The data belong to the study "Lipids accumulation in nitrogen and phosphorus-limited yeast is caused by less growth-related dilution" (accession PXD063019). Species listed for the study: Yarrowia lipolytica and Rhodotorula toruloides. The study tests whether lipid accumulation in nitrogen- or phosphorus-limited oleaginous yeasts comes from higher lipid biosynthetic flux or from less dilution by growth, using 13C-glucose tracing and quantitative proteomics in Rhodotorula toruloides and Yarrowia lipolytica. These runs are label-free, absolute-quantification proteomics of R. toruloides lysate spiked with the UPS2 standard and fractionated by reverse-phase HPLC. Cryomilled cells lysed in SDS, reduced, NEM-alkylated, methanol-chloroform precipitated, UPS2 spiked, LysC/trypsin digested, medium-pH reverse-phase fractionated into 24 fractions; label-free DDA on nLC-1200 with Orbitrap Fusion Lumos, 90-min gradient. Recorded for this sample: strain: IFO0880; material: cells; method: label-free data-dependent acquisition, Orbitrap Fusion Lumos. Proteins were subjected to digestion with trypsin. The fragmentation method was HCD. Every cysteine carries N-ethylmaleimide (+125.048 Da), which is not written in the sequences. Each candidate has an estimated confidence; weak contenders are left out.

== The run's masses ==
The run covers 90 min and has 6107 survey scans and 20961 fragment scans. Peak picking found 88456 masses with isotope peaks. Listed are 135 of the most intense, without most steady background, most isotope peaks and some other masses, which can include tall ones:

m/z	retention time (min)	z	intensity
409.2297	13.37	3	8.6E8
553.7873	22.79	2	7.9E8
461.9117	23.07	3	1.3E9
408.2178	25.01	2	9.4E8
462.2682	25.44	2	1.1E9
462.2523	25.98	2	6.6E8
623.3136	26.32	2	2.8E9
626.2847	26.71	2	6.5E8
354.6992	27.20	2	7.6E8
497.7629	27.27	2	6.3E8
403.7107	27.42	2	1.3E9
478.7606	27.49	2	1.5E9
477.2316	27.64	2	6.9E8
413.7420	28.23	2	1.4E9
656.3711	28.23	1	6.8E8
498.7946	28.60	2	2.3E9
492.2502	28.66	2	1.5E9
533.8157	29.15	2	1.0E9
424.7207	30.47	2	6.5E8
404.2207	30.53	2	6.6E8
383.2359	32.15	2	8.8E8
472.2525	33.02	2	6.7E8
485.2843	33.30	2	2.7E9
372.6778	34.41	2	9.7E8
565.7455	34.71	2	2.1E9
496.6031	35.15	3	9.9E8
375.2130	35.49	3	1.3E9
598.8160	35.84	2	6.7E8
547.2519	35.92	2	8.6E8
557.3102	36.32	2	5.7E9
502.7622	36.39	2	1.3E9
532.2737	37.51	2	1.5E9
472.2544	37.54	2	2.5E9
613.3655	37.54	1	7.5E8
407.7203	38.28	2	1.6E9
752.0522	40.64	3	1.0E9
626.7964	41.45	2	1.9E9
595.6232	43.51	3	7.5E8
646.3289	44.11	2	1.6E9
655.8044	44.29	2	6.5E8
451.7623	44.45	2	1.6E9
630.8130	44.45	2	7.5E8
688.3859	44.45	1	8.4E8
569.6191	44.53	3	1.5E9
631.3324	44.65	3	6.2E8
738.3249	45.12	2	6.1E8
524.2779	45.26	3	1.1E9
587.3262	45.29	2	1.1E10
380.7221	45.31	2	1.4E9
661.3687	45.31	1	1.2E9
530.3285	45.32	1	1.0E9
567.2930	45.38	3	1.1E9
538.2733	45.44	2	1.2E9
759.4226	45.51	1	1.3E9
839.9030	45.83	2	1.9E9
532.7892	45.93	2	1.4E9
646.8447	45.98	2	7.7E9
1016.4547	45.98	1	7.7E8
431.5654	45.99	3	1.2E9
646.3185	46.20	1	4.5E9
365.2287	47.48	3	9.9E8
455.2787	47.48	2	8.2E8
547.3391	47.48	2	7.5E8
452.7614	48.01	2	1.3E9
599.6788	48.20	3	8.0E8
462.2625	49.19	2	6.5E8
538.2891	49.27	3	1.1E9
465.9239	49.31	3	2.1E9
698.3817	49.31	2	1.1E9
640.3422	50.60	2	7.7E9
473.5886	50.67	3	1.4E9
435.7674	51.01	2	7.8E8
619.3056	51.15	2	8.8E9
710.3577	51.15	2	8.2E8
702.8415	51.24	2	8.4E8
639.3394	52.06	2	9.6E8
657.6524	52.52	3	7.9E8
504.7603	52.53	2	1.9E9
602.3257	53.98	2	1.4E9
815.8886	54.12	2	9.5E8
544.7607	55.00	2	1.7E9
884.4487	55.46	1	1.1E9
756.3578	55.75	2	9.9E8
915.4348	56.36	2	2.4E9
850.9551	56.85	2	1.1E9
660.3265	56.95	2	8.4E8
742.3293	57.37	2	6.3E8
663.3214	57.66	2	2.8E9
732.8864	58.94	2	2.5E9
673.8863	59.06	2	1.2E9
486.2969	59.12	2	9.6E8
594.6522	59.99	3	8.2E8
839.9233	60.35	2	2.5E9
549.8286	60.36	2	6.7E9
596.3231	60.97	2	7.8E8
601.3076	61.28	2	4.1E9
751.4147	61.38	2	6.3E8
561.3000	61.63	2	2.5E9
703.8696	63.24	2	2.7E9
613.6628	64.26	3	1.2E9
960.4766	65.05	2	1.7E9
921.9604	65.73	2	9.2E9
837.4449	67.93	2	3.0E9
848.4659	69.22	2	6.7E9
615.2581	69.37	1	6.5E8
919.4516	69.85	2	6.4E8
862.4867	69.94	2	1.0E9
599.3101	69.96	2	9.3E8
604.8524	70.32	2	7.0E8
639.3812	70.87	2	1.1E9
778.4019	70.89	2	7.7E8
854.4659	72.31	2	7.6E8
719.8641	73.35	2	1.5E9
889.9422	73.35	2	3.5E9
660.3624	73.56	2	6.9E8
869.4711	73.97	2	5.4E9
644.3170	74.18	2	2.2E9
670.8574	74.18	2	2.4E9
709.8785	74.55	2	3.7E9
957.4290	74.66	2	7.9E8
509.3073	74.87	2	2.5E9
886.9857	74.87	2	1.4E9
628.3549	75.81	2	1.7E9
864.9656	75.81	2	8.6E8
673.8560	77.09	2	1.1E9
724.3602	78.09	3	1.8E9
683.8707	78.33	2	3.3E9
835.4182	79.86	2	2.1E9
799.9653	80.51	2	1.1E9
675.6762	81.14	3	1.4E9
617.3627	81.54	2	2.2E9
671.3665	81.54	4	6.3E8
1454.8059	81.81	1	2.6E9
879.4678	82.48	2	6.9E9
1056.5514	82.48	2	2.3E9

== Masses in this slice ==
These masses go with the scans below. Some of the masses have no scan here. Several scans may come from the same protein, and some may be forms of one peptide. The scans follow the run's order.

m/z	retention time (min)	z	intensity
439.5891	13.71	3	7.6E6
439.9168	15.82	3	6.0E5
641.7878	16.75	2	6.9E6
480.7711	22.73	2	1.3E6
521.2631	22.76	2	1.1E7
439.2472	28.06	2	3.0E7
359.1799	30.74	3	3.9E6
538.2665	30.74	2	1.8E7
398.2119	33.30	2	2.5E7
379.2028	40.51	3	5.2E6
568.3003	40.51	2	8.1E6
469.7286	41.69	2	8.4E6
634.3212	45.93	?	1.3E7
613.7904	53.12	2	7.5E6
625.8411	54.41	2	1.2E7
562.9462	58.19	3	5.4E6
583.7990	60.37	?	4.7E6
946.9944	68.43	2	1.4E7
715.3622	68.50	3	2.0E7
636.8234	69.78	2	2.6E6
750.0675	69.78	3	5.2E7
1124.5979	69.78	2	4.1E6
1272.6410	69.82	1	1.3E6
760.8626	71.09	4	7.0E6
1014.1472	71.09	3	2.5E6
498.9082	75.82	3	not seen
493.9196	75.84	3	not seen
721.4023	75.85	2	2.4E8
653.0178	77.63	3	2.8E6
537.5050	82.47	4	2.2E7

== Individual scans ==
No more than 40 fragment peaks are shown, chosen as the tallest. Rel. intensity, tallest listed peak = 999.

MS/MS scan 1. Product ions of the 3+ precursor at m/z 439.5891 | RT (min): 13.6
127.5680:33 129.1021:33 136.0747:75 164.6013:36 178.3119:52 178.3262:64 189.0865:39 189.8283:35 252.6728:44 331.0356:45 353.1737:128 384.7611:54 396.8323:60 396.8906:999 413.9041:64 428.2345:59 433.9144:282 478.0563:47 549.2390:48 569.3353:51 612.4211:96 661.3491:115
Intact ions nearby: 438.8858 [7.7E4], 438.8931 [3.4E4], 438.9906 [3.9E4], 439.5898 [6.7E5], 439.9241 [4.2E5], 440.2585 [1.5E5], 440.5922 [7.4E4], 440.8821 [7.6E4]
Best hit: YRNDRPVLRK (confidence 60%)
Protein: BY PROTMAP: gi|342321263|gb|EGU13197.1| Ribosomal protein S8 [Rhodotorula glutinis ATCC 204091] (FGENESH: predicted gene_9.433, A0A0K3CPW4), if the peptide is right
Assigned peaks:
127.5680 33 n/a
129.1021 33 y1-18
136.0747 75 Y immonium
164.6013 36 n/a
178.3119 52 n/a
178.3262 64 n/a
189.0865 39 n/a
189.8283 35 n/a
252.6728 44 n/a
331.0356 45 n/a
353.1737 128 b5^2
384.7611 54 y6^2
396.8323 60 n/a
396.8906 999 n/a
413.9041 64 n/a
428.2345 59 n/a
433.9144 282 precursor-17^3
478.0563 47 n/a
549.2390 48 b4
569.3353 51 n/a
612.4211 96 y5
661.3491 115 n/a

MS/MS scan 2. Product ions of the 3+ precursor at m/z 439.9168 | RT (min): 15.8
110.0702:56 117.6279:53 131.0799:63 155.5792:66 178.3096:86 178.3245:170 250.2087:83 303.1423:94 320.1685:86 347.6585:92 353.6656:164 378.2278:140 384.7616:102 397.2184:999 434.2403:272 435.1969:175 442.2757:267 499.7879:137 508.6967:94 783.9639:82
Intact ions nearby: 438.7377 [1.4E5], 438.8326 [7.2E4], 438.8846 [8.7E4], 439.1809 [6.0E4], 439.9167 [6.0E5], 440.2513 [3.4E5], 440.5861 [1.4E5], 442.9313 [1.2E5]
Best hit: YRN(deam)DRPVLRK (confidence 85%)
Protein: BY PROTMAP: gi|342321263|gb|EGU13197.1| Ribosomal protein S8 [Rhodotorula glutinis ATCC 204091] (FGENESH: predicted gene_9.433, A0A0K3CPW4)
Assigned peaks:
110.0702 56 n/a
117.6279 53 n/a
131.0799 63 n/a
155.5792 66 n/a
178.3096 86 n/a
178.3245 170 n/a
250.2087 83 n/a
303.1423 94 b2-17
320.1685 86 b2
347.6585 92 n/a
353.6656 164 b5^2
378.2278 140 n/a
384.7616 102 y6^2
397.2184 999 n/a
434.2403 272 precursor-17^3
435.1969 175 b3
442.2757 267 y7^2
499.7879 137 y8^2
508.6967 94 n/a
783.9639 82 n/a

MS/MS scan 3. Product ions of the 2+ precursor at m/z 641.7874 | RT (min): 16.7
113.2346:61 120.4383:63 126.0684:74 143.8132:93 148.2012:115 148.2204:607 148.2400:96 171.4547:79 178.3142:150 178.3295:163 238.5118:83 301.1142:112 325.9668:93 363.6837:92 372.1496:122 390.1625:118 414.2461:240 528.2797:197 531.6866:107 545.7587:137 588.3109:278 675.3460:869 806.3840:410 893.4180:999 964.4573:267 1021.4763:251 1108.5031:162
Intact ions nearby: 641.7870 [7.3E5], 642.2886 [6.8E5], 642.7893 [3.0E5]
Best hit: SSSGASMSSSPAAR (confidence 99%)
Protein: Nucleoporin protein Ndc1-Nup (AAT19DRAFT_15277, A0A2T0A6T4)
Assigned peaks:
113.2346 61 n/a
120.4383 63 n/a
126.0684 74 n/a
143.8132 93 n/a
148.2012 115 n/a
148.2204 607 n/a
148.2400 96 n/a
171.4547 79 n/a
178.3142 150 n/a
178.3295 163 n/a
238.5118 83 n/a
301.1142 112 b4-18
325.9668 93 n/a
363.6837 92 n/a
372.1496 122 b5-18
390.1625 118 b5
414.2461 240 y4
528.2797 197 n/a
531.6866 107 n/a
545.7587 137 n/a
588.3109 278 y6
675.3460 869 y7
806.3840 410 y8
893.4180 999 y9
964.4573 267 y10
1021.4763 251 y11
1108.5031 162 y12

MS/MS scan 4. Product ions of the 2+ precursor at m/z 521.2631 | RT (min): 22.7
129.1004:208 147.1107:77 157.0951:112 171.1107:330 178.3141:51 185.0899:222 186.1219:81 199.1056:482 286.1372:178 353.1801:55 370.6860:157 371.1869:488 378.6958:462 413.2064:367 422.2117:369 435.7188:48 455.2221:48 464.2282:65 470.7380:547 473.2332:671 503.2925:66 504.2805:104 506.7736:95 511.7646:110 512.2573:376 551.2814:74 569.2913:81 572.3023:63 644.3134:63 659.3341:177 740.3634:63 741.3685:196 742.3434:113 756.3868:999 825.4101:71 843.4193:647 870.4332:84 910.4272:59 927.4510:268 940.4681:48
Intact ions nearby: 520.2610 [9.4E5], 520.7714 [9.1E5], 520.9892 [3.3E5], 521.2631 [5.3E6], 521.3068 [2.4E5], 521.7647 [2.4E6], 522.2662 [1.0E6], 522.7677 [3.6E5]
Best hit: TPSPSVPNDK (confidence 99%)
Protein: 1-phosphatidylinositol 4-kinase (AAT19DRAFT_9782, A0A2T0A0X7)
Assigned peaks:
129.1004 208 y1-18
147.1107 77 y1
157.0951 112 internal-PS-28
171.1107 330 a2
178.3141 51 n/a
185.0899 222 internal-PS
186.1219 81 n/a
199.1056 482 b2
286.1372 178 b3
353.1801 55 n/a
370.6860 157 n/a
371.1869 488 n/a
378.6958 462 y7^2
413.2064 367 y8-18^2
422.2117 369 y8^2
435.7188 48 n/a
455.2221 48 y4-18
464.2282 65 n/a
470.7380 547 y9^2
473.2332 671 y4
503.2925 66 n/a
504.2805 104 n/a
506.7736 95 n/a
511.7646 110 n/a
512.2573 376 precursor-18^2
551.2814 74 b6-18
569.2913 81 b6
572.3023 63 y5
644.3134 63 n/a
659.3341 177 y6
740.3634 63 n/a
741.3685 196 n/a
742.3434 113 n/a
756.3868 999 y7
825.4101 71 y8-18
843.4193 647 y8
870.4332 84 n/a
910.4272 59 n/a
927.4510 268 n/a
940.4681 48 y9

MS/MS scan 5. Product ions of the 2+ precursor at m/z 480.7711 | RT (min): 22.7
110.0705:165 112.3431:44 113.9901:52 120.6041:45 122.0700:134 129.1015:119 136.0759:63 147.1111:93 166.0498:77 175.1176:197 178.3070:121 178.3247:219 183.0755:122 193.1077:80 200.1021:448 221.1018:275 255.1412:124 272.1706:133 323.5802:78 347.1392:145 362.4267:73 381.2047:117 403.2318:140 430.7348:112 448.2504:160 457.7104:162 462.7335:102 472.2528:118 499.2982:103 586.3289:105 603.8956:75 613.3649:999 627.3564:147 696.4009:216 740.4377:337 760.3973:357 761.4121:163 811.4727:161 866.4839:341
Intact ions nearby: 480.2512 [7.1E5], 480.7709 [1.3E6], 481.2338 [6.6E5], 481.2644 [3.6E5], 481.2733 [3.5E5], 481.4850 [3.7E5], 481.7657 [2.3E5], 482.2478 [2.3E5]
Best hit: not identified

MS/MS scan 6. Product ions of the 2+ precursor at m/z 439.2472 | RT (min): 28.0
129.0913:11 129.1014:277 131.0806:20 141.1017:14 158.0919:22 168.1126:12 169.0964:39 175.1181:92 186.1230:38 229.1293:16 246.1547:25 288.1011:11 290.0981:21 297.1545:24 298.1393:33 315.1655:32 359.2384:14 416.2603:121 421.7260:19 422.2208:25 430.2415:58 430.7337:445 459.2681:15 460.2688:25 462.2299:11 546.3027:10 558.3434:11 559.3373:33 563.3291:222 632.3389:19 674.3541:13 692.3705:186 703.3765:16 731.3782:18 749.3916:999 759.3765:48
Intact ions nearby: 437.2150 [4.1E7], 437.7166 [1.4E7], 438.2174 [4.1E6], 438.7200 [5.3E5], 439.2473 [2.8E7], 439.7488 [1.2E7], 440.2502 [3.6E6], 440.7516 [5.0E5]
Best hit: KGEFGLAR (confidence 99%)
Protein: Pre-mRNA-splicing factor SYF1 (FGENESH: predicted gene_4.98, A0A0K3CGZ9)
Assigned peaks:
129.0913 11 n/a
129.1014 277 n/a
131.0806 20 n/a
141.1017 14 n/a
158.0919 22 y1-17
168.1126 12 b2-18
169.0964 39 b2-17
175.1181 92 y1
186.1230 38 b2
229.1293 16 y2-17
246.1547 25 y2
288.1011 11 n/a
290.0981 21 n/a
297.1545 24 b3-18
298.1393 33 b3-17
315.1655 32 b3
359.2384 14 y3
416.2603 121 y4
421.7260 19 n/a
422.2208 25 n/a
430.2415 58 precursor-18^2
430.7337 445 precursor-17^2
459.2681 15 n/a
460.2688 25 n/a
462.2299 11 b4
546.3027 10 y5-17
558.3434 11 n/a
559.3373 33 n/a
563.3291 222 y5
632.3389 19 b6
674.3541 13 y6-18
692.3705 186 y6
703.3765 16 b7
731.3782 18 y7-18
749.3916 999 y7
759.3765 48 n/a

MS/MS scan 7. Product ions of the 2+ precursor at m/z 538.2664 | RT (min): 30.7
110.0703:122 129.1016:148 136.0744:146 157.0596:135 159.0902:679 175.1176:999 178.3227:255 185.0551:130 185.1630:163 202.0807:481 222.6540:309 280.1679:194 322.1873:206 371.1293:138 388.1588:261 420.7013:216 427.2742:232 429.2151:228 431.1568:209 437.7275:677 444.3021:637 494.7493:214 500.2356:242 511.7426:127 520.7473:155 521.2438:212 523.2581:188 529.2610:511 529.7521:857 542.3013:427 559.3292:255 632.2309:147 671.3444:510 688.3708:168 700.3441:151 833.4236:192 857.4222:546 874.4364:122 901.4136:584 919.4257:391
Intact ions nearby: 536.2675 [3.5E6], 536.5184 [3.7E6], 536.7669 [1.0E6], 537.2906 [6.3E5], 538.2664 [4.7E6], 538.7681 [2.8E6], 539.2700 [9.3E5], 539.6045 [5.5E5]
Best hit: SNWEDLRR (confidence 99%)
Protein: 1-phosphatidylinositol 4-kinase (AAT19DRAFT_9782, A0A2T0A0X7)
Assigned peaks:
110.0703 122 n/a
129.1016 148 n/a
136.0744 146 n/a
157.0596 135 n/a
159.0902 679 W immonium
175.1176 999 y1
178.3227 255 n/a
185.0551 130 b2-17
185.1630 163 n/a
202.0807 481 b2
222.6540 309 n/a
280.1679 194 y4^2
322.1873 206 n/a
371.1293 138 b3-17
388.1588 261 b3
420.7013 216 n/a
427.2742 232 y3-17
429.2151 228 y6-17^2
431.1568 209 internal-WED
437.7275 677 y6^2
444.3021 637 y3
494.7493 214 y7^2
500.2356 242 n/a
511.7426 127 n/a
520.7473 155 n/a
521.2438 212 n/a
523.2581 188 n/a
529.2610 511 precursor-18^2
529.7521 857 precursor-17^2
542.3013 427 y4-17
559.3292 255 y4
632.2309 147 b5
671.3444 510 y5-17
688.3708 168 y5
700.3441 151 n/a
833.4236 192 n/a
857.4222 546 y6-17
874.4364 122 n/a
901.4136 584 b7
919.4257 391 n/a

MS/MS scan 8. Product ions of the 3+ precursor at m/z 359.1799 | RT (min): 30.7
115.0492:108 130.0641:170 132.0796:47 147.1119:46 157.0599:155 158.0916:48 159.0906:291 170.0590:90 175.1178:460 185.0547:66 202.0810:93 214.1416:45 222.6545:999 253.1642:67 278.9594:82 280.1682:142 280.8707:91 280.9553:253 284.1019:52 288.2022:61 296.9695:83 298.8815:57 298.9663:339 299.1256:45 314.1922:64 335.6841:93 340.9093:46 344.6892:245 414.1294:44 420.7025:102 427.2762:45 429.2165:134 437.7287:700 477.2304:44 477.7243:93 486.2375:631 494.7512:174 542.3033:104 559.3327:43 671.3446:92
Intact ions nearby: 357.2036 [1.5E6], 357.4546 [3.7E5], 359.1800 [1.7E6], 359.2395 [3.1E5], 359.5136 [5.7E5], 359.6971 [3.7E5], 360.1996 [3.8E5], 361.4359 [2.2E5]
The same neutral mass as scan 7, at another charge and at about the same time. The peaks in common include that scan's b2, y1, y4, y4^2, y6^2 and y7^2.
Best hit: SNWEDLRR (confidence 99%)
Protein: 1-phosphatidylinositol 4-kinase (AAT19DRAFT_9782, A0A2T0A0X7)
Assigned peaks:
115.0492 108 n/a
130.0641 170 n/a
132.0796 47 n/a
147.1119 46 n/a
157.0599 155 n/a
158.0916 48 y1-17
159.0906 291 W immonium
170.0590 90 n/a
175.1178 460 y1
185.0547 66 b2-17
202.0810 93 b2
214.1416 45 y3-17^2
222.6545 999 y3^2
253.1642 67 n/a
278.9594 82 n/a
280.1682 142 y4^2
280.8707 91 n/a
280.9553 253 n/a
284.1019 52 n/a
288.2022 61 n/a
296.9695 83 n/a
298.8815 57 n/a
298.9663 339 n/a
299.1256 45 n/a
314.1922 64 y2-17
335.6841 93 y5-18^2
340.9093 46 n/a
344.6892 245 y5^2
414.1294 44 n/a
420.7025 102 n/a
427.2762 45 y3-17
429.2165 134 y6-17^2
437.7287 700 y6^2
477.2304 44 n/a
477.7243 93 n/a
486.2375 631 y7-17^2
494.7512 174 y7^2
542.3033 104 y4-17
559.3327 43 y4
671.3446 92 y5-17

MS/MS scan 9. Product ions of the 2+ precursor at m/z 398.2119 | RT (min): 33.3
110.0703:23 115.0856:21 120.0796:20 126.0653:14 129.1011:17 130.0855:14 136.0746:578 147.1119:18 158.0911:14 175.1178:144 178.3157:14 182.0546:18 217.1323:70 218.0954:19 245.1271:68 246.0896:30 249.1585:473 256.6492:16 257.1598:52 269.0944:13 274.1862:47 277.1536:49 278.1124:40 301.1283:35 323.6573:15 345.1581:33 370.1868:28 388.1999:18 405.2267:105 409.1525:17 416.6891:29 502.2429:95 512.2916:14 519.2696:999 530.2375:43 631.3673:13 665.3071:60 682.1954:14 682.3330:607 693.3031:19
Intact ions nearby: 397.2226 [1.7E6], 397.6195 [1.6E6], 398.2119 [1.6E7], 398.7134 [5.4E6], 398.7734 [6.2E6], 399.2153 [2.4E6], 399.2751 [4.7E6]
Best hit: no reliable match

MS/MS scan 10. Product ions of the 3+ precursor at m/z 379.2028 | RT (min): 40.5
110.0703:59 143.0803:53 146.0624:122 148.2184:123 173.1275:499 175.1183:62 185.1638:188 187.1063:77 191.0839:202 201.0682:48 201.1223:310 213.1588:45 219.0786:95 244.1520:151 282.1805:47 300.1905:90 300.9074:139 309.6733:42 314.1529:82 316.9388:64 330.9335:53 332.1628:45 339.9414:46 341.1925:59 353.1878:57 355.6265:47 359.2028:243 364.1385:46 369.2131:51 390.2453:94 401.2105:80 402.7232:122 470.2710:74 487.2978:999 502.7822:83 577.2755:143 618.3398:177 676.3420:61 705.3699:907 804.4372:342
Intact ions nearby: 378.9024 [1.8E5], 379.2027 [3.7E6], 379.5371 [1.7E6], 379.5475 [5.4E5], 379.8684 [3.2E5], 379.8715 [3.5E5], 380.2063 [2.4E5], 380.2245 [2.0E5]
Best hit: MSLVSMPSRK (confidence 99%)
Protein: BY PROTMAP: gi|342321263|gb|EGU13197.1| Ribosomal protein S8 [Rhodotorula glutinis ATCC 204091] (FGENESH: predicted gene_9.433, A0A0K3CPW4)
Assigned peaks:
110.0703 59 n/a
143.0803 53 n/a
146.0624 122 n/a
148.2184 123 n/a
173.1275 499 internal-SL-28
175.1183 62 n/a
185.1638 188 internal-LV-28
187.1063 77 internal-VS
191.0839 202 a2
201.0682 48 b2-18
201.1223 310 internal-SL
213.1588 45 internal-LV
219.0786 95 b2
244.1520 151 y4^2
282.1805 47 internal-SLV-18
300.1905 90 internal-SLV
300.9074 139 n/a
309.6733 42 y5^2
314.1529 82 b3-18
316.9388 64 n/a
330.9335 53 n/a
332.1628 45 b3
339.9414 46 n/a
341.1925 59 internal-PSR
353.1878 57 y6^2
355.6265 47 n/a
359.2028 243 n/a
364.1385 46 n/a
369.2131 51 n/a
390.2453 94 y3
401.2105 80 n/a
402.7232 122 y7^2
470.2710 74 y4-17
487.2978 999 y4
502.7822 83 y9^2
577.2755 143 n/a
618.3398 177 y5
676.3420 61 n/a
705.3699 907 y6
804.4372 342 y7

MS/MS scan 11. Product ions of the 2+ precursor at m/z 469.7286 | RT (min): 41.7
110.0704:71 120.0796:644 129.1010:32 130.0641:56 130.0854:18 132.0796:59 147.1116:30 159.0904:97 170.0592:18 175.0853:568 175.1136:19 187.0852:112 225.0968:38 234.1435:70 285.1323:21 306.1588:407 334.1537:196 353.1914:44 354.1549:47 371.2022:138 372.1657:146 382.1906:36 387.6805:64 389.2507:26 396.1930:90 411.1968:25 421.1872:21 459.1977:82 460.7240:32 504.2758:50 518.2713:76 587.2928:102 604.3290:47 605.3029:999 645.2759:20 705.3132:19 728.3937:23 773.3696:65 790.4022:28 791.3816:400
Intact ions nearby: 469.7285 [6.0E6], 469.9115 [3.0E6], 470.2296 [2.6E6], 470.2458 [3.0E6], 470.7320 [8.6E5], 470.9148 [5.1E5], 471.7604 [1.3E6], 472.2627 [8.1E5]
Best hit: FWSFHSK (confidence 99%)
Protein: Acyl-CoA dehydrogenase/oxidase, N-terminal and middle domain-containing protein (AAT19DRAFT_12086, A0A2T0AF97)
Assigned peaks:
110.0704 71 H immonium
120.0796 644 F immonium
129.1010 32 y1-18
130.0641 56 n/a
130.0854 18 y1-17
132.0796 59 n/a
147.1116 30 y1
159.0904 97 W immonium
170.0592 18 n/a
175.0853 568 n/a
175.1136 19 n/a
187.0852 112 n/a
225.0968 38 internal-HS
234.1435 70 y2
285.1323 21 internal-FH
306.1588 407 a2
334.1537 196 b2
353.1914 44 y3-18
354.1549 47 internal-SFH-18
371.2022 138 y3
372.1657 146 internal-SFH
382.1906 36 n/a
387.6805 64 y6-17^2
389.2507 26 n/a
396.1930 90 y6^2
411.1968 25 n/a
421.1872 21 b3
459.1977 82 internal-SFHS
460.7240 32 precursor-18^2
504.2758 50 n/a
518.2713 76 y4
587.2928 102 y5-18
604.3290 47 n/a
605.3029 999 y5
645.2759 20 n/a
705.3132 19 b5
728.3937 23 n/a
773.3696 65 y6-18
790.4022 28 n/a
791.3816 400 y6

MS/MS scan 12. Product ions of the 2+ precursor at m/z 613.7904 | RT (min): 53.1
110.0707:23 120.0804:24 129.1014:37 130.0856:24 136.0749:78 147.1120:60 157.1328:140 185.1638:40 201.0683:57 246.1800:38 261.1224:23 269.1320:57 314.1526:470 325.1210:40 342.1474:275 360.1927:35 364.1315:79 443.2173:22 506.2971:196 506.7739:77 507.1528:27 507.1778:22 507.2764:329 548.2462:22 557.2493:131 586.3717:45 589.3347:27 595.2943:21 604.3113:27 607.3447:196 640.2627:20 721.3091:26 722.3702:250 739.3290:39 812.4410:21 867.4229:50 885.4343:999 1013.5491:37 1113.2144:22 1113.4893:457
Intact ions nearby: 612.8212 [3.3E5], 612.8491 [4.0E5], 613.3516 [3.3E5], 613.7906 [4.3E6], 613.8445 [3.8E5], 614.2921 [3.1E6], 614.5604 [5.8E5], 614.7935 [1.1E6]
Best hit: LCYDTPYVK (confidence 99%)
Protein: Uncharacterized protein (FGENESH: predicted gene_8.241, A0A0K3CJ53)
Assigned peaks:
110.0707 23 n/a
120.0804 24 n/a
129.1014 37 y1-18
130.0856 24 y1-17
136.0749 78 Y immonium
147.1120 60 y1
157.1328 140 n/a
185.1638 40 n/a
201.0683 57 n/a
246.1800 38 y2
261.1224 23 internal-PY
269.1320 57 n/a
314.1526 470 a2
325.1210 40 n/a
342.1474 275 b2
360.1927 35 internal-PYV
364.1315 79 n/a
443.2173 22 y7^2
506.2971 196 y4
506.7739 77 n/a
507.1528 27 internal-CYD
507.1778 22 n/a
507.2764 329 n/a
548.2462 22 y8-18^2
557.2493 131 y8^2
586.3717 45 n/a
589.3347 27 y5-18
595.2943 21 n/a
604.3113 27 n/a
607.3447 196 y5
640.2627 20 n/a
721.3091 26 n/a
722.3702 250 y6
739.3290 39 n/a
812.4410 21 n/a
867.4229 50 y7-18
885.4343 999 y7
1013.5491 37 n/a
1113.2144 22 n/a
1113.4893 457 y8

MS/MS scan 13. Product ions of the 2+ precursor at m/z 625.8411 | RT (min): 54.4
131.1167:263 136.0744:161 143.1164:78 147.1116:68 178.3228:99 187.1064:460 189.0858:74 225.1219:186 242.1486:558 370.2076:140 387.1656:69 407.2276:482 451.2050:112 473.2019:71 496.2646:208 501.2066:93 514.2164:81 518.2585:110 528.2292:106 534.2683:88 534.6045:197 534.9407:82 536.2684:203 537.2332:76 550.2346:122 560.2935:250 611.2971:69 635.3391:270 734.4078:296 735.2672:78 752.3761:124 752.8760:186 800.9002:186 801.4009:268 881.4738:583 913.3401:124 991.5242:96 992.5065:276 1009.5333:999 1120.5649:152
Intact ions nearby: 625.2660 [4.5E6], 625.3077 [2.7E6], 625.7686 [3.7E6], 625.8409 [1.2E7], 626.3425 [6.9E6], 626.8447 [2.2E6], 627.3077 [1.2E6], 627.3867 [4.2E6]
Best hit: LQQFVVEPYK (confidence 99%)
Protein: mRNA guanylyltransferase (AAT19DRAFT_9049, A0A2T0AIY6)
Assigned peaks:
131.1167 263 n/a
136.0744 161 Y immonium
143.1164 78 n/a
147.1116 68 y1
178.3228 99 n/a
187.1064 460 n/a
189.0858 74 n/a
225.1219 186 b2-17
242.1486 558 b2
370.2076 140 b3
387.1656 69 n/a
407.2276 482 y3
451.2050 112 n/a
473.2019 71 n/a
496.2646 208 y8-18^2
501.2066 93 n/a
514.2164 81 n/a
518.2585 110 y4-18
528.2292 106 n/a
534.2683 88 n/a
534.6045 197 n/a
534.9407 82 n/a
536.2684 203 y4
537.2332 76 n/a
550.2346 122 n/a
560.2935 250 y9-18^2
611.2971 69 n/a
635.3391 270 y5
734.4078 296 y6
735.2672 78 n/a
752.3761 124 n/a
752.8760 186 n/a
800.9002 186 n/a
801.4009 268 n/a
881.4738 583 y7
913.3401 124 n/a
991.5242 96 y8-18
992.5065 276 y8-17
1009.5333 999 y8
1120.5649 152 y9-17

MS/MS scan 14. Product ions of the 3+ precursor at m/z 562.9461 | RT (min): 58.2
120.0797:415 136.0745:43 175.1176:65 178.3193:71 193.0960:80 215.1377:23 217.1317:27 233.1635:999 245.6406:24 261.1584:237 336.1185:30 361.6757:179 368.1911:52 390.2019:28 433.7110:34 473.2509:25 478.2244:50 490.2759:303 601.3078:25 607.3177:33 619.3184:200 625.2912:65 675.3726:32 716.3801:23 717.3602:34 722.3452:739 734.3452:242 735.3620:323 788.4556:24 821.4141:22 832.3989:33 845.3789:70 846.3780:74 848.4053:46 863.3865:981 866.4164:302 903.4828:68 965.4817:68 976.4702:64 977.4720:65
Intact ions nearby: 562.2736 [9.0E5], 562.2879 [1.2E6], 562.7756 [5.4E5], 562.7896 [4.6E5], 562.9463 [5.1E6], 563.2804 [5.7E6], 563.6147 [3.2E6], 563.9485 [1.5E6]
Best hit: EGAHIVQMVPFSSER (confidence 99%)
Protein: Calcium-transporting ATPase (RHTO0S_04e05534g, A0A061AQS3)
Assigned peaks:
120.0797 415 F immonium
136.0745 43 n/a
175.1176 65 y1
178.3193 71 n/a
193.0960 80 n/a
215.1377 23 n/a
217.1317 27 n/a
233.1635 999 n/a
245.6406 24 n/a
261.1584 237 n/a
336.1185 30 n/a
361.6757 179 y6^2
368.1911 52 b7^2
390.2019 28 n/a
433.7110 34 b8^2
473.2509 25 n/a
478.2244 50 y4
490.2759 303 n/a
601.3078 25 n/a
607.3177 33 b6
619.3184 200 n/a
625.2912 65 y5
675.3726 32 n/a
716.3801 23 n/a
717.3602 34 b7-18
722.3452 739 y6
734.3452 242 n/a
735.3620 323 n/a
788.4556 24 n/a
821.4141 22 y7
832.3989 33 n/a
845.3789 70 n/a
846.3780 74 n/a
848.4053 46 b8-18
863.3865 981 n/a
866.4164 302 b8
903.4828 68 n/a
965.4817 68 b9
976.4702 64 n/a
977.4720 65 n/a

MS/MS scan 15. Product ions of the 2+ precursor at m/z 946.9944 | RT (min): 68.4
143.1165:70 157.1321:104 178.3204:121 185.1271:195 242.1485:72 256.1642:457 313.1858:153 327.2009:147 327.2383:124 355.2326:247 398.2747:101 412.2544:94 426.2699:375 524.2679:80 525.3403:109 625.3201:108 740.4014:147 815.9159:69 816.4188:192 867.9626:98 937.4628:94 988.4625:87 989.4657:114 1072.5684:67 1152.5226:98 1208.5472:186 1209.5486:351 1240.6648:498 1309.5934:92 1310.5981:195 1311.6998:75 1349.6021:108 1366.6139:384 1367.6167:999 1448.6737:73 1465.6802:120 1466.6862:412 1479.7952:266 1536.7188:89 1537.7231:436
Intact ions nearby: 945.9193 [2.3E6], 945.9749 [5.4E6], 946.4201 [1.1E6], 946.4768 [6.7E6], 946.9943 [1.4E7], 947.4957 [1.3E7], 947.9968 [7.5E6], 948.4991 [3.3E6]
Best hit: ASPASPAAPAPETVVSVWR (confidence 80%)
Protein: Pre-mRNA-splicing factor SYF1 (FGENESH: predicted gene_4.98, A0A0K3CGZ9), if the peptide is right
Assigned peaks:
143.1165 70 n/a
157.1321 104 n/a
178.3204 121 n/a
185.1271 195 n/a
242.1485 72 n/a
256.1642 457 n/a
313.1858 153 n/a
327.2009 147 n/a
327.2383 124 n/a
355.2326 247 n/a
398.2747 101 n/a
412.2544 94 n/a
426.2699 375 n/a
524.2679 80 n/a
525.3403 109 n/a
625.3201 108 n/a
740.4014 147 y14^2
815.9159 69 n/a
816.4188 192 n/a
867.9626 98 y17^2
937.4628 94 n/a
988.4625 87 n/a
989.4657 114 n/a
1072.5684 67 y9
1152.5226 98 n/a
1208.5472 186 n/a
1209.5486 351 n/a
1240.6648 498 y11
1309.5934 92 n/a
1310.5981 195 n/a
1311.6998 75 y12
1349.6021 108 n/a
1366.6139 384 n/a
1367.6167 999 n/a
1448.6737 73 n/a
1465.6802 120 n/a
1466.6862 412 n/a
1479.7952 266 y14
1536.7188 89 n/a
1537.7231 436 n/a

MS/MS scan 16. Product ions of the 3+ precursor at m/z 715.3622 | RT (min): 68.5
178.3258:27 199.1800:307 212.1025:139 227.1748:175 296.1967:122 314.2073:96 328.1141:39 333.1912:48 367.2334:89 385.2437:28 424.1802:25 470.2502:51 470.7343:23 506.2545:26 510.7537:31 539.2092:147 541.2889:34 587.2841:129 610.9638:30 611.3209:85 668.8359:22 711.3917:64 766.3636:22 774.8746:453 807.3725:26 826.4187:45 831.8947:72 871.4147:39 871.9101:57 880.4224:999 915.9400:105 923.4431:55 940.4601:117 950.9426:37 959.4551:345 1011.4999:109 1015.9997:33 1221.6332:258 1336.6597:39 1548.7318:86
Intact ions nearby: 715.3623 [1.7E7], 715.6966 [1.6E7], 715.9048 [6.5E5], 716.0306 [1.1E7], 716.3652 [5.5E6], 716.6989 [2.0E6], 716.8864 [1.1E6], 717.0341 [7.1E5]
Best hit: LLSAPNPDDPLANDVAAHWK (confidence 99%)
Protein: E2 ubiquitin-conjugating enzyme (Rt10032_c12g4745, A0A511KK17)
Assigned peaks:
178.3258 27 n/a
199.1800 307 a2
212.1025 139 internal-PN
227.1748 175 b2
296.1967 122 b3-18
314.2073 96 b3
328.1141 39 internal-PDD
333.1912 48 y2
367.2334 89 b4-18
385.2437 28 b4
424.1802 25 internal-PNPD
470.2502 51 y3
470.7343 23 y8^2
506.2545 26 y9^2
510.7537 31 n/a
539.2092 147 internal-PNPDD
541.2889 34 y4
587.2841 129 n/a
610.9638 30 y17^3
611.3209 85 y11^2
668.8359 22 y12^2
711.3917 64 y6
766.3636 22 y14-17^2
774.8746 453 y14^2
807.3725 26 n/a
826.4187 45 y7
831.8947 72 y15^2
871.4147 39 y16-18^2
871.9101 57 y16-17^2
880.4224 999 y16^2
915.9400 105 y17^2
923.4431 55 b9
940.4601 117 y8
950.9426 37 y18-17^2
959.4551 345 y18^2
1011.4999 109 y9
1015.9997 33 y19^2
1221.6332 258 y11
1336.6597 39 y12
1548.7318 86 y14

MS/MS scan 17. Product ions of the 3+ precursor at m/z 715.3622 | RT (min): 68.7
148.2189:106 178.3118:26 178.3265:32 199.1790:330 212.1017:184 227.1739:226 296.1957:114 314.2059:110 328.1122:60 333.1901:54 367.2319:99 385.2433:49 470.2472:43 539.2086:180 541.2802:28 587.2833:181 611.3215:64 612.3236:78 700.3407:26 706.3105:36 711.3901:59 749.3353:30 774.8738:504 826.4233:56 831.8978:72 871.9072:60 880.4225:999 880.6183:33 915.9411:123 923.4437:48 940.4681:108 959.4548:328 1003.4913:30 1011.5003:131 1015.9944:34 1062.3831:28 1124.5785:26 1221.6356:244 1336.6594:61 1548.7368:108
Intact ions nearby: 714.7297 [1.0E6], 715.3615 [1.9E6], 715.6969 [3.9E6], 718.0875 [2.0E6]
The same precursor as scan 16 and at about the same time. Recurring here: that scan's y12, y14, y14^2, y15^2, y16^2, y17^2, y18^2 and y19^2.
Best hit: LLSAPNPDDPLANDVAAHWK (confidence 99%)
Protein: E2 ubiquitin-conjugating enzyme (Rt10032_c12g4745, A0A511KK17)
Assigned peaks:
148.2189 106 n/a
178.3118 26 n/a
178.3265 32 n/a
199.1790 330 a2
212.1017 184 internal-PN
227.1739 226 b2
296.1957 114 b3-18
314.2059 110 b3
328.1122 60 internal-PDD
333.1901 54 y2
367.2319 99 b4-18
385.2433 49 b4
470.2472 43 y3
539.2086 180 internal-PNPDD
541.2802 28 y4
587.2833 181 n/a
611.3215 64 y11^2
612.3236 78 y5
700.3407 26 n/a
706.3105 36 n/a
711.3901 59 y6
749.3353 30 n/a
774.8738 504 y14^2
826.4233 56 y7
831.8978 72 y15^2
871.9072 60 y16-17^2
880.4225 999 y16^2
880.6183 33 n/a
915.9411 123 y17^2
923.4437 48 b9
940.4681 108 y8
959.4548 328 y18^2
1003.4913 30 n/a
1011.5003 131 y9
1015.9944 34 y19^2
1062.3831 28 n/a
1124.5785 26 y10
1221.6356 244 y11
1336.6594 61 y12
1548.7368 108 y14

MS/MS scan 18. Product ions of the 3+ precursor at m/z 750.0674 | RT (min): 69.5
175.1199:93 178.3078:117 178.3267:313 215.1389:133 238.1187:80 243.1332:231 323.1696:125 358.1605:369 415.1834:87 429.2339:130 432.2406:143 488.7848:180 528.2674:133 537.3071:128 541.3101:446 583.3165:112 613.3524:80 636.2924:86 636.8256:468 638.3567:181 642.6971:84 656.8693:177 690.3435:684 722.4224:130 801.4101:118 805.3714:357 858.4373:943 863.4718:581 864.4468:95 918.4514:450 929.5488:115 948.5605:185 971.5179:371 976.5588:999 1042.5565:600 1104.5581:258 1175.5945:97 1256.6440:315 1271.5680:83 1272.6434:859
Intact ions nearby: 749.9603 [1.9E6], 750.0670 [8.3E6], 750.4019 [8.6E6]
Best hit: RAAIEPPQLPASVLDPTSTER (confidence 99%)
Protein: Pre-mRNA-splicing factor SYF1 (FGENESH: predicted gene_4.98, A0A0K3CGZ9)
Assigned peaks:
175.1199 93 y1
178.3078 117 n/a
178.3267 313 n/a
215.1389 133 internal-IE-28
238.1187 80 n/a
243.1332 231 internal-IE
323.1696 125 internal-PPQ
358.1605 369 n/a
415.1834 87 n/a
429.2339 130 n/a
432.2406 143 b8^2
488.7848 180 b9^2
528.2674 133 n/a
537.3071 128 b10^2
541.3101 446 b5
583.3165 112 n/a
613.3524 80 n/a
636.2924 86 n/a
636.8256 468 y12^2
638.3567 181 b6
642.6971 84 n/a
656.8693 177 b13-18^2
690.3435 684 y6
722.4224 130 b14^2
801.4101 118 n/a
805.3714 357 y7
858.4373 943 n/a
863.4718 581 b8
864.4468 95 n/a
918.4514 450 y8
929.5488 115 n/a
948.5605 185 a9
971.5179 371 n/a
976.5588 999 b9
1042.5565 600 n/a
1104.5581 258 y10
1175.5945 97 y11
1256.6440 315 n/a
1271.5680 83 n/a
1272.6434 859 y12

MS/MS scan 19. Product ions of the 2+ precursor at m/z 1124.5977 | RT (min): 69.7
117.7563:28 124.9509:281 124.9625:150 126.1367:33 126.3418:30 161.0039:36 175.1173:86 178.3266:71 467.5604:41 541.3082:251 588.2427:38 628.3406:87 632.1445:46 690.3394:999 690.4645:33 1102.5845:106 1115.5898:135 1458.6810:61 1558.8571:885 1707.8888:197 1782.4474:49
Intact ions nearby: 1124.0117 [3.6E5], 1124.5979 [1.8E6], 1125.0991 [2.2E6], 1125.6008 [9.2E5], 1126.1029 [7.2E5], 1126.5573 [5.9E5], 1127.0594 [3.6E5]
Same neutral mass as scan 18, in a different charge state and at about the same time. Shared peaks include scan 18's b5, y1 and y6.
Best hit: RAAIEPPQLPASVLDPTSTER (confidence 60%)
Protein: Pre-mRNA-splicing factor SYF1 (FGENESH: predicted gene_4.98, A0A0K3CGZ9), if the peptide is right
Assigned peaks:
117.7563 28 n/a
124.9509 281 n/a
124.9625 150 n/a
126.1367 33 n/a
126.3418 30 n/a
161.0039 36 n/a
175.1173 86 y1
178.3266 71 n/a
467.5604 41 n/a
541.3082 251 b5
588.2427 38 n/a
628.3406 87 n/a
632.1445 46 n/a
690.3394 999 y6
690.4645 33 n/a
1102.5845 106 n/a
1115.5898 135 precursor-18^2
1458.6810 61 n/a
1558.8571 885 b15
1707.8888 197 y16
1782.4474 49 n/a

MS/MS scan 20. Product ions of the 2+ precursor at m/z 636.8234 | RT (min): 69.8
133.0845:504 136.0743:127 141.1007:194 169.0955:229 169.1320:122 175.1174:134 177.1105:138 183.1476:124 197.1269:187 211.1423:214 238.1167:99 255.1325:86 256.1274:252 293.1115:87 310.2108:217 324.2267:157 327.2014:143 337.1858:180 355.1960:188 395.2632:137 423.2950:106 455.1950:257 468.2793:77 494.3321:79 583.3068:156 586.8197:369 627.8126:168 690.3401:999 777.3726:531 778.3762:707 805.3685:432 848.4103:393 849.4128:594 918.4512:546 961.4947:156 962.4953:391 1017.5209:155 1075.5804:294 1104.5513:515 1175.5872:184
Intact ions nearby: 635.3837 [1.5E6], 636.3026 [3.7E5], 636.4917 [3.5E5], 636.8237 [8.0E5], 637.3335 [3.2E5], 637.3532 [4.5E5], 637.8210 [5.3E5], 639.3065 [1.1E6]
Relative to scan 18, this peptide measures about 975.55 Da lighter. The two peak together, so the shorter may have broken off the longer in the ion source. The peaks in common include that scan's y1, y6, y7, y8, y10 and y11.
Best hit: PASVLDPTSTER (confidence 99%)
Protein: Pre-mRNA-splicing factor SYF1 (FGENESH: predicted gene_4.98, A0A0K3CGZ9)
Assigned peaks:
133.0845 504 n/a
136.0743 127 n/a
141.1007 194 a2
169.0955 229 b2
169.1320 122 n/a
175.1174 134 y1
177.1105 138 n/a
183.1476 124 n/a
197.1269 187 n/a
211.1423 214 n/a
238.1167 99 b3-18
255.1325 86 n/a
256.1274 252 b3
293.1115 87 n/a
310.2108 217 n/a
324.2267 157 n/a
327.2014 143 a4
337.1858 180 b4-18
355.1960 188 b4
395.2632 137 n/a
423.2950 106 n/a
455.1950 257 n/a
468.2793 77 b5
494.3321 79 n/a
583.3068 156 b6
586.8197 369 n/a
627.8126 168 precursor-18^2
690.3401 999 y6
777.3726 531 n/a
778.3762 707 n/a
805.3685 432 y7
848.4103 393 n/a
849.4128 594 n/a
918.4512 546 y8
961.4947 156 n/a
962.4953 391 n/a
1017.5209 155 y9
1075.5804 294 n/a
1104.5513 515 y10
1175.5872 184 y11

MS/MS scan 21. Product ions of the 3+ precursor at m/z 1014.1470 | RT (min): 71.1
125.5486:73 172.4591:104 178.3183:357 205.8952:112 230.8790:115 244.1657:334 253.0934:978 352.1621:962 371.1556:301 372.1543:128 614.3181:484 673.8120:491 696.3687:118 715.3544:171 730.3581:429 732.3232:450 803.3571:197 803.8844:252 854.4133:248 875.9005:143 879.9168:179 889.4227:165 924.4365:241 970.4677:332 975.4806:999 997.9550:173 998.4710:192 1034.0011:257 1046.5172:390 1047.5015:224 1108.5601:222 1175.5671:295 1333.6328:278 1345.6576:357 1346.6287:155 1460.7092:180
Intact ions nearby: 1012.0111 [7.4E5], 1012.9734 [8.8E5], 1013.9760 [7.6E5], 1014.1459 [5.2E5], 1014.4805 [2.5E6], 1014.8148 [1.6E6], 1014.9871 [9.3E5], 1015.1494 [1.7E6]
Best hit: DHVPSLMHGSDGLIFTSAEAPYTPGTDPK (confidence 90%)
Protein: mRNA guanylyltransferase (AAT19DRAFT_9049, A0A2T0AIY6)
Assigned peaks:
125.5486 73 n/a
172.4591 104 n/a
178.3183 357 n/a
205.8952 112 n/a
230.8790 115 n/a
244.1657 334 y2
253.0934 978 b2
352.1621 962 b3
371.1556 301 internal-PGTD
372.1543 128 n/a
614.3181 484 y6
673.8120 491 b13^2
696.3687 118 n/a
715.3544 171 y7
730.3581 429 b14^2
732.3232 450 n/a
803.3571 197 n/a
803.8844 252 b15^2
854.4133 248 b16^2
875.9005 143 n/a
879.9168 179 n/a
889.4227 165 n/a
924.4365 241 b18-18^2
970.4677 332 n/a
975.4806 999 y9
997.9550 173 n/a
998.4710 192 n/a
1034.0011 257 y20^2
1046.5172 390 y10
1047.5015 224 n/a
1108.5601 222 n/a
1175.5671 295 y11
1333.6328 278 y13
1345.6576 357 n/a
1346.6287 155 b13
1460.7092 180 n/a

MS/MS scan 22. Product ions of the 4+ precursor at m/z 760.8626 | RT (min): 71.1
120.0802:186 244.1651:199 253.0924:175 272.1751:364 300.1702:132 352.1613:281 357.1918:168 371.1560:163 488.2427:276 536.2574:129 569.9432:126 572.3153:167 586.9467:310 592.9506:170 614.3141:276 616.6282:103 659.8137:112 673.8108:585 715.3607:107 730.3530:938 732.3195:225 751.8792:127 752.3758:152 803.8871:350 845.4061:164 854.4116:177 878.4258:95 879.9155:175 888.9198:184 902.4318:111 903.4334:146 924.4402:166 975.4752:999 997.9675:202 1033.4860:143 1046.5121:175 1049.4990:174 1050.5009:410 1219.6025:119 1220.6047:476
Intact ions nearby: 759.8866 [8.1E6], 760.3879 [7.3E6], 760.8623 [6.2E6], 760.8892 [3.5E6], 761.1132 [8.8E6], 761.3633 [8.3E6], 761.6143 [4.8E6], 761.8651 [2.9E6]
Same neutral mass as scan 21, at another charge and at about the same time. The peaks in common include scan 21's b14^2, b15^2, b16^2, y2, y6, y7, y9 and y10.
Best hit: DHVPSLMHGSDGLIFTSAEAPYTPGTDPK (confidence 90%)
Protein: mRNA guanylyltransferase (AAT19DRAFT_9049, A0A2T0AIY6)
Assigned peaks:
120.0802 186 F immonium
244.1651 199 y2
253.0924 175 b2
272.1751 364 n/a
300.1702 132 n/a
352.1613 281 b3
357.1918 168 n/a
371.1560 163 internal-PGTD
488.2427 276 y9^2
536.2574 129 b15^3
569.9432 126 b16^3
572.3153 167 n/a
586.9467 310 n/a
592.9506 170 n/a
614.3141 276 y6
616.6282 103 n/a
659.8137 112 n/a
673.8108 585 b13^2
715.3607 107 y7
730.3530 938 b14^2
732.3195 225 n/a
751.8792 127 n/a
752.3758 152 n/a
803.8871 350 b15^2
845.4061 164 b16-18^2
854.4116 177 b16^2
878.4258 95 y8
879.9155 175 n/a
888.9198 184 b17-18^2
902.4318 111 n/a
903.4334 146 n/a
924.4402 166 b18-18^2
975.4752 999 y9
997.9675 202 b19^2
1033.4860 143 b20^2
1046.5121 175 y10
1049.4990 174 n/a
1050.5009 410 n/a
1219.6025 119 n/a
1220.6047 476 n/a

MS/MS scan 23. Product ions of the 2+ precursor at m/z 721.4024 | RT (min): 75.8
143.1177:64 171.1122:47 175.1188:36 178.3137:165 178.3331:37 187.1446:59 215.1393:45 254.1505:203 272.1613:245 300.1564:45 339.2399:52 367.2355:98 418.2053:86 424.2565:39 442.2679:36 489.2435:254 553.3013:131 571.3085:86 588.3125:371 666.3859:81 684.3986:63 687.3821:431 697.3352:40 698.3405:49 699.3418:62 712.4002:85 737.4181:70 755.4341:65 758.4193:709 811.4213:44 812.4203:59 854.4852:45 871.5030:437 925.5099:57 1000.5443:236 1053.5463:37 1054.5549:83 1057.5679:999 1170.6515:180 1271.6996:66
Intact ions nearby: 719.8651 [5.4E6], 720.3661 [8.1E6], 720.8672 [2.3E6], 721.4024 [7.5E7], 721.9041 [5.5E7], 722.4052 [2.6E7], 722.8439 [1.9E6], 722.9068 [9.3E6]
Best hit: GLTLGELAVVANER (confidence 99%)
Protein: BY PROTMAP: gi|342321263|gb|EGU13197.1| Ribosomal protein S8 [Rhodotorula glutinis ATCC 204091] (FGENESH: predicted gene_9.433, A0A0K3CPW4)
Assigned peaks:
143.1177 64 a2
171.1122 47 b2
175.1188 36 y1
178.3137 165 n/a
178.3331 37 n/a
187.1446 59 internal-LT-28
215.1393 45 internal-LT
254.1505 203 b3-18
272.1613 245 b3
300.1564 45 internal-LGE
339.2399 52 n/a
367.2355 98 b4-18
418.2053 86 y3
424.2565 39 b5-18
442.2679 36 b5
489.2435 254 y4
553.3013 131 b6-18
571.3085 86 b6
588.3125 371 y5
666.3859 81 b7-18
684.3986 63 b7
687.3821 431 y6
697.3352 40 n/a
698.3405 49 n/a
699.3418 62 n/a
712.4002 85 precursor-18^2
737.4181 70 b8-18
755.4341 65 b8
758.4193 709 y7
811.4213 44 n/a
812.4203 59 n/a
854.4852 45 n/a
871.5030 437 y8
925.5099 57 n/a
1000.5443 236 y9
1053.5463 37 n/a
1054.5549 83 n/a
1057.5679 999 y10
1170.6515 180 y11
1271.6996 66 y12

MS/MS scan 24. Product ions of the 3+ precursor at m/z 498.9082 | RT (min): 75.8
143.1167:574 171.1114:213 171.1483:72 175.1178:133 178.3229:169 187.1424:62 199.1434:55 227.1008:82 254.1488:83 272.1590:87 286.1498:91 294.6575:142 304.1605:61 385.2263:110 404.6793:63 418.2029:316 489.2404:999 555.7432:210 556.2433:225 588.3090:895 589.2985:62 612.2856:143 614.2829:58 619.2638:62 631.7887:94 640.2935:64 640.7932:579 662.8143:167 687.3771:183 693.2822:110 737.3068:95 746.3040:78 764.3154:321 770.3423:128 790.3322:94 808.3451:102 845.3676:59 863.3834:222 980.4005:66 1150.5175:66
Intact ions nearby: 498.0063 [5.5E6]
Relative to scan 23, the neutral mass is about 52.91 Da heavier. Shared peaks include scan 23's b2, b3, y1, y3, y4, y5 and y6. Shifted by that mass: that scan's b7 to 737.3068, b8 to 808.3451.
Best hit: GLTLGELAVVANER and an iron(III) ion in place of three protons (+52.911 Da), position not fixed by the fragments (confidence 90%)
Protein: BY PROTMAP: gi|342321263|gb|EGU13197.1| Ribosomal protein S8 [Rhodotorula glutinis ATCC 204091] (FGENESH: predicted gene_9.433, A0A0K3CPW4)
Assigned peaks:
143.1167 574 a2
171.1114 213 b2
171.1483 72 internal-VV-28
175.1178 133 y1
178.3229 169 n/a
187.1424 62 n/a
199.1434 55 internal-VV
227.1008 82 n/a
254.1488 83 b3-18
272.1590 87 b3
286.1498 91 y2-18
294.6575 142 y5^2
304.1605 61 y2
385.2263 110 n/a
404.6793 63 n/a
418.2029 316 y3
489.2404 999 y4
555.7432 210 y10^2
556.2433 225 y10^2 13C
588.3090 895 y5
589.2985 62 n/a
612.2856 143 y11^2
614.2829 58 n/a
619.2638 62 n/a
631.7887 94 n/a
640.2935 64 n/a
640.7932 579 n/a
662.8143 167 y12^2
687.3771 183 y6
693.2822 110 n/a
737.3068 95 b7
746.3040 78 n/a
764.3154 321 n/a
770.3423 128 n/a
790.3322 94 b8-18
808.3451 102 b8
845.3676 59 n/a
863.3834 222 n/a
980.4005 66 n/a
1150.5175 66 n/a

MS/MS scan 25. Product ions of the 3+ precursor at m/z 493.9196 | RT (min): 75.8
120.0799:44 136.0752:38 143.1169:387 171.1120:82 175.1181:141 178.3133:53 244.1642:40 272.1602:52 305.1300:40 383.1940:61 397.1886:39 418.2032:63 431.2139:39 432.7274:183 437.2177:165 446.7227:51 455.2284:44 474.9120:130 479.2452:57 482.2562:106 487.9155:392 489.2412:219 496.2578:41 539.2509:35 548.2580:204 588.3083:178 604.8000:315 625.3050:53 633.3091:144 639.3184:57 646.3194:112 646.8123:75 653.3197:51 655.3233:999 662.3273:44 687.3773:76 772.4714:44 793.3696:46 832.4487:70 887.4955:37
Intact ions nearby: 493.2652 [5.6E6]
Relative to scan 23, this peptide measures about 37.95 Da heavier. Recurring here: scan 23's b2, b3, y1, y3, y4, y5 and y6. Shifted by that mass: that scan's b8 to 793.3696.
Best hit: GLTLGELAVVANER plus a calcium ion in place of two protons (+37.947 Da), site not determined (confidence 90%)
Protein: BY PROTMAP: gi|342321263|gb|EGU13197.1| Ribosomal protein S8 [Rhodotorula glutinis ATCC 204091] (FGENESH: predicted gene_9.433, A0A0K3CPW4)
Assigned peaks:
120.0799 44 n/a
136.0752 38 n/a
143.1169 387 a2
171.1120 82 b2
175.1181 141 y1
178.3133 53 n/a
244.1642 40 a3
272.1602 52 b3
305.1300 40 n/a
383.1940 61 n/a
397.1886 39 n/a
418.2032 63 y3
431.2139 39 n/a
432.7274 183 n/a
437.2177 165 y12^3
446.7227 51 n/a
455.2284 44 n/a
474.9120 130 y13^3
479.2452 57 n/a
482.2562 106 n/a
487.9155 392 precursor-18^3
489.2412 219 y4
496.2578 41 n/a
539.2509 35 y10-18^2
548.2580 204 y10^2
588.3083 178 y5
604.8000 315 y11^2
625.3050 53 n/a
633.3091 144 n/a
639.3184 57 n/a
646.3194 112 y12-18^2
646.8123 75 y12-17^2
653.3197 51 n/a
655.3233 999 y12^2
662.3273 44 n/a
687.3773 76 y6
772.4714 44 n/a
793.3696 46 b8
832.4487 70 n/a
887.4955 37 n/a

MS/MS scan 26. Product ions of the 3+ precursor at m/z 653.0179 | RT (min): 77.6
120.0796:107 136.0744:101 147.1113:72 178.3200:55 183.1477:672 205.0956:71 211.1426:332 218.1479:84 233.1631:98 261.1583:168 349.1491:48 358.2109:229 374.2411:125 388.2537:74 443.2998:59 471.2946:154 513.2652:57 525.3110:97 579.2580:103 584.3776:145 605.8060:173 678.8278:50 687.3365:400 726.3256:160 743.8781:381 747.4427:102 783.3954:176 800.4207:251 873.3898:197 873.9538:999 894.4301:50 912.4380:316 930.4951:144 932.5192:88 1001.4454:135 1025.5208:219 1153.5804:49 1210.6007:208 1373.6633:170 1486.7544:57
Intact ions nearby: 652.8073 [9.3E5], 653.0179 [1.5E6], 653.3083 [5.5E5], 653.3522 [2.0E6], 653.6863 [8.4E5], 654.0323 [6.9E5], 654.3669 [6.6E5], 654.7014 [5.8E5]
Best hit: PIFLLYGQLEEEHGLAK (confidence 99%)
Protein: Pre-mRNA-splicing factor SYF1 (FGENESH: predicted gene_4.98, A0A0K3CGZ9)
Assigned peaks:
120.0796 107 F immonium
136.0744 101 Y immonium
147.1113 72 y1
178.3200 55 n/a
183.1477 672 a2
205.0956 71 n/a
211.1426 332 b2
218.1479 84 y2
233.1631 98 internal-IF-28
261.1583 168 internal-IF
349.1491 48 internal-YGQ
358.2109 229 b3
374.2411 125 internal-IFL
388.2537 74 y4
443.2998 59 a4
471.2946 154 b4
513.2652 57 y9^2
525.3110 97 y5
579.2580 103 n/a
584.3776 145 b5
605.8060 173 y11^2
678.8278 50 y12-17^2
687.3365 400 y12^2
726.3256 160 n/a
743.8781 381 y13^2
747.4427 102 b6
783.3954 176 y7
800.4207 251 y14^2
873.3898 197 n/a
873.9538 999 y15^2
894.4301 50 y8-18
912.4380 316 y8
930.4951 144 y16^2
932.5192 88 b8
1001.4454 135 n/a
1025.5208 219 y9
1153.5804 49 y10
1210.6007 208 y11
1373.6633 170 y12
1486.7544 57 y13

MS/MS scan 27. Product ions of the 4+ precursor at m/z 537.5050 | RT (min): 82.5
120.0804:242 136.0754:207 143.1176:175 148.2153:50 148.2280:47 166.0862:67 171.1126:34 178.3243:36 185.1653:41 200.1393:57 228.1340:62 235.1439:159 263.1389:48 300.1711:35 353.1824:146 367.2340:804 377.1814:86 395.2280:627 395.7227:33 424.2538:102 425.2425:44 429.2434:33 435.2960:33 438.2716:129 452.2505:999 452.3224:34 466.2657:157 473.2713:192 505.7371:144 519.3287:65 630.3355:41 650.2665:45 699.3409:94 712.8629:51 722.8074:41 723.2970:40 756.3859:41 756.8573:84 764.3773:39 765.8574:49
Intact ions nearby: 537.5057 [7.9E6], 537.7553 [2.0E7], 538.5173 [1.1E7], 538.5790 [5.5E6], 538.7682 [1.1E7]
Best hit: unassigned

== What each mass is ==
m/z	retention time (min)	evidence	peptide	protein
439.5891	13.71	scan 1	YRNDRPVLRK (uncertain)	BY PROTMAP: gi|342321263|gb|EGU13197.1| Ribosomal protein S8 [Rhodotorula glutinis ATCC 204091] (A0A0K3CPW4), if the peptide is right
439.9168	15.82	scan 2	YRN(deam)DRPVLRK	BY PROTMAP: gi|342321263|gb|EGU13197.1| Ribosomal protein S8 [Rhodotorula glutinis ATCC 204091] (A0A0K3CPW4)
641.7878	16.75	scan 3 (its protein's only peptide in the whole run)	SSSGASMSSSPAAR	Nucleoporin protein Ndc1-Nup (A0A2T0A6T4) (rests on one peptide)
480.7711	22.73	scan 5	unlabelled	-
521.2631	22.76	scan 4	TPSPSVPNDK	1-phosphatidylinositol 4-kinase (A0A2T0A0X7)
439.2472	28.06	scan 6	KGEFGLAR	Pre-mRNA-splicing factor SYF1 (A0A0K3CGZ9)
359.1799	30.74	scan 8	SNWEDLRR	1-phosphatidylinositol 4-kinase (A0A2T0A0X7)
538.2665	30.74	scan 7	SNWEDLRR	1-phosphatidylinositol 4-kinase (A0A2T0A0X7)
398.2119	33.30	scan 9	unlabelled	-
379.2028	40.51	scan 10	MSLVSMPSRK	BY PROTMAP: gi|342321263|gb|EGU13197.1| Ribosomal protein S8 [Rhodotorula glutinis ATCC 204091] (A0A0K3CPW4)
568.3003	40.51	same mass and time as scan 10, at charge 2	MSLVSMPSRK	BY PROTMAP: gi|342321263|gb|EGU13197.1| Ribosomal protein S8 [Rhodotorula glutinis ATCC 204091] (A0A0K3CPW4)
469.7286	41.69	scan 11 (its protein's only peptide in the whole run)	FWSFHSK	Acyl-CoA dehydrogenase/oxidase, N-terminal and middle domain-containing protein (A0A2T0AF97) (rests on one peptide)
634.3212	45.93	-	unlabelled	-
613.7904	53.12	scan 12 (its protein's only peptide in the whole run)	LCYDTPYVK	Uncharacterized protein (A0A0K3CJ53) (rests on one peptide)
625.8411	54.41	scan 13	LQQFVVEPYK	mRNA guanylyltransferase (A0A2T0AIY6)
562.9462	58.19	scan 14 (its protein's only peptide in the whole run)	EGAHIVQMVPFSSER	Calcium-transporting ATPase (A0A061AQS3) (rests on one peptide)
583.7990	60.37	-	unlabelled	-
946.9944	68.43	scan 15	ASPASPAAPAPETVVSVWR (uncertain)	Pre-mRNA-splicing factor SYF1 (A0A0K3CGZ9), if the peptide is right
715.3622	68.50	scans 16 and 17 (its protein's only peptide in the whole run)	LLSAPNPDDPLANDVAAHWK	E2 ubiquitin-conjugating enzyme (A0A511KK17) (rests on one peptide)
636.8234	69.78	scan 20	PASVLDPTSTER	Pre-mRNA-splicing factor SYF1 (A0A0K3CGZ9)
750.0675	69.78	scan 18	RAAIEPPQLPASVLDPTSTER	Pre-mRNA-splicing factor SYF1 (A0A0K3CGZ9)
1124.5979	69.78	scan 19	RAAIEPPQLPASVLDPTSTER (uncertain)	Pre-mRNA-splicing factor SYF1 (A0A0K3CGZ9), if the peptide is right
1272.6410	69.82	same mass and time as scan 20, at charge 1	PASVLDPTSTER	Pre-mRNA-splicing factor SYF1 (A0A0K3CGZ9)
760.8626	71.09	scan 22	DHVPSLMHGSDGLIFTSAEAPYTPGTDPK	mRNA guanylyltransferase (A0A2T0AIY6)
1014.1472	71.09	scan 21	DHVPSLMHGSDGLIFTSAEAPYTPGTDPK	mRNA guanylyltransferase (A0A2T0AIY6)
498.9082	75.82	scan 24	GLTLGELAVVANER with an iron(III) ion in place of three protons (+52.911 Da); the site is not settled	BY PROTMAP: gi|342321263|gb|EGU13197.1| Ribosomal protein S8 [Rhodotorula glutinis ATCC 204091] (A0A0K3CPW4)
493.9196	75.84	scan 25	GLTLGELAVVANER and a calcium ion in place of two protons (+37.947 Da), position not fixed by the fragments	BY PROTMAP: gi|342321263|gb|EGU13197.1| Ribosomal protein S8 [Rhodotorula glutinis ATCC 204091] (A0A0K3CPW4)
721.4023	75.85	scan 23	GLTLGELAVVANER	BY PROTMAP: gi|342321263|gb|EGU13197.1| Ribosomal protein S8 [Rhodotorula glutinis ATCC 204091] (A0A0K3CPW4)
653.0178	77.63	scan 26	PIFLLYGQLEEEHGLAK	Pre-mRNA-splicing factor SYF1 (A0A0K3CGZ9)
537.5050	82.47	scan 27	unlabelled	-

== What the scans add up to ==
- Scans 2, 10, 23, 24 and 25: 3 peptides of BY PROTMAP: gi|342321263|gb|EGU13197.1| Ribosomal protein S8 [Rhodotorula glutinis ATCC 204091] (FGENESH: predicted gene_9.433, A0A0K3CPW4). These scans cover residues 65-84 and 106-119 of its 544 residues. Scan 1 may belong here too.
- Scans 4, 7 and 8: 2 peptides of 1-phosphatidylinositol 4-kinase (AAT19DRAFT_9782, A0A2T0A0X7). These scans cover residues 154-163 and 541-548 of its 1270 residues.
- Scans 6, 18, 20 and 26: 4 peptides of Pre-mRNA-splicing factor SYF1 (FGENESH: predicted gene_4.98, A0A0K3CGZ9). These scans cover residues 390-410, 443-450 and 783-799 of its 1017 residues. Scans 15 and 19 may belong here too.
- Scans 13, 21 and 22: 2 peptides of mRNA guanylyltransferase (AAT19DRAFT_9049, A0A2T0AIY6). These scans cover residues 274-283 and 318-346 of its 532 residues.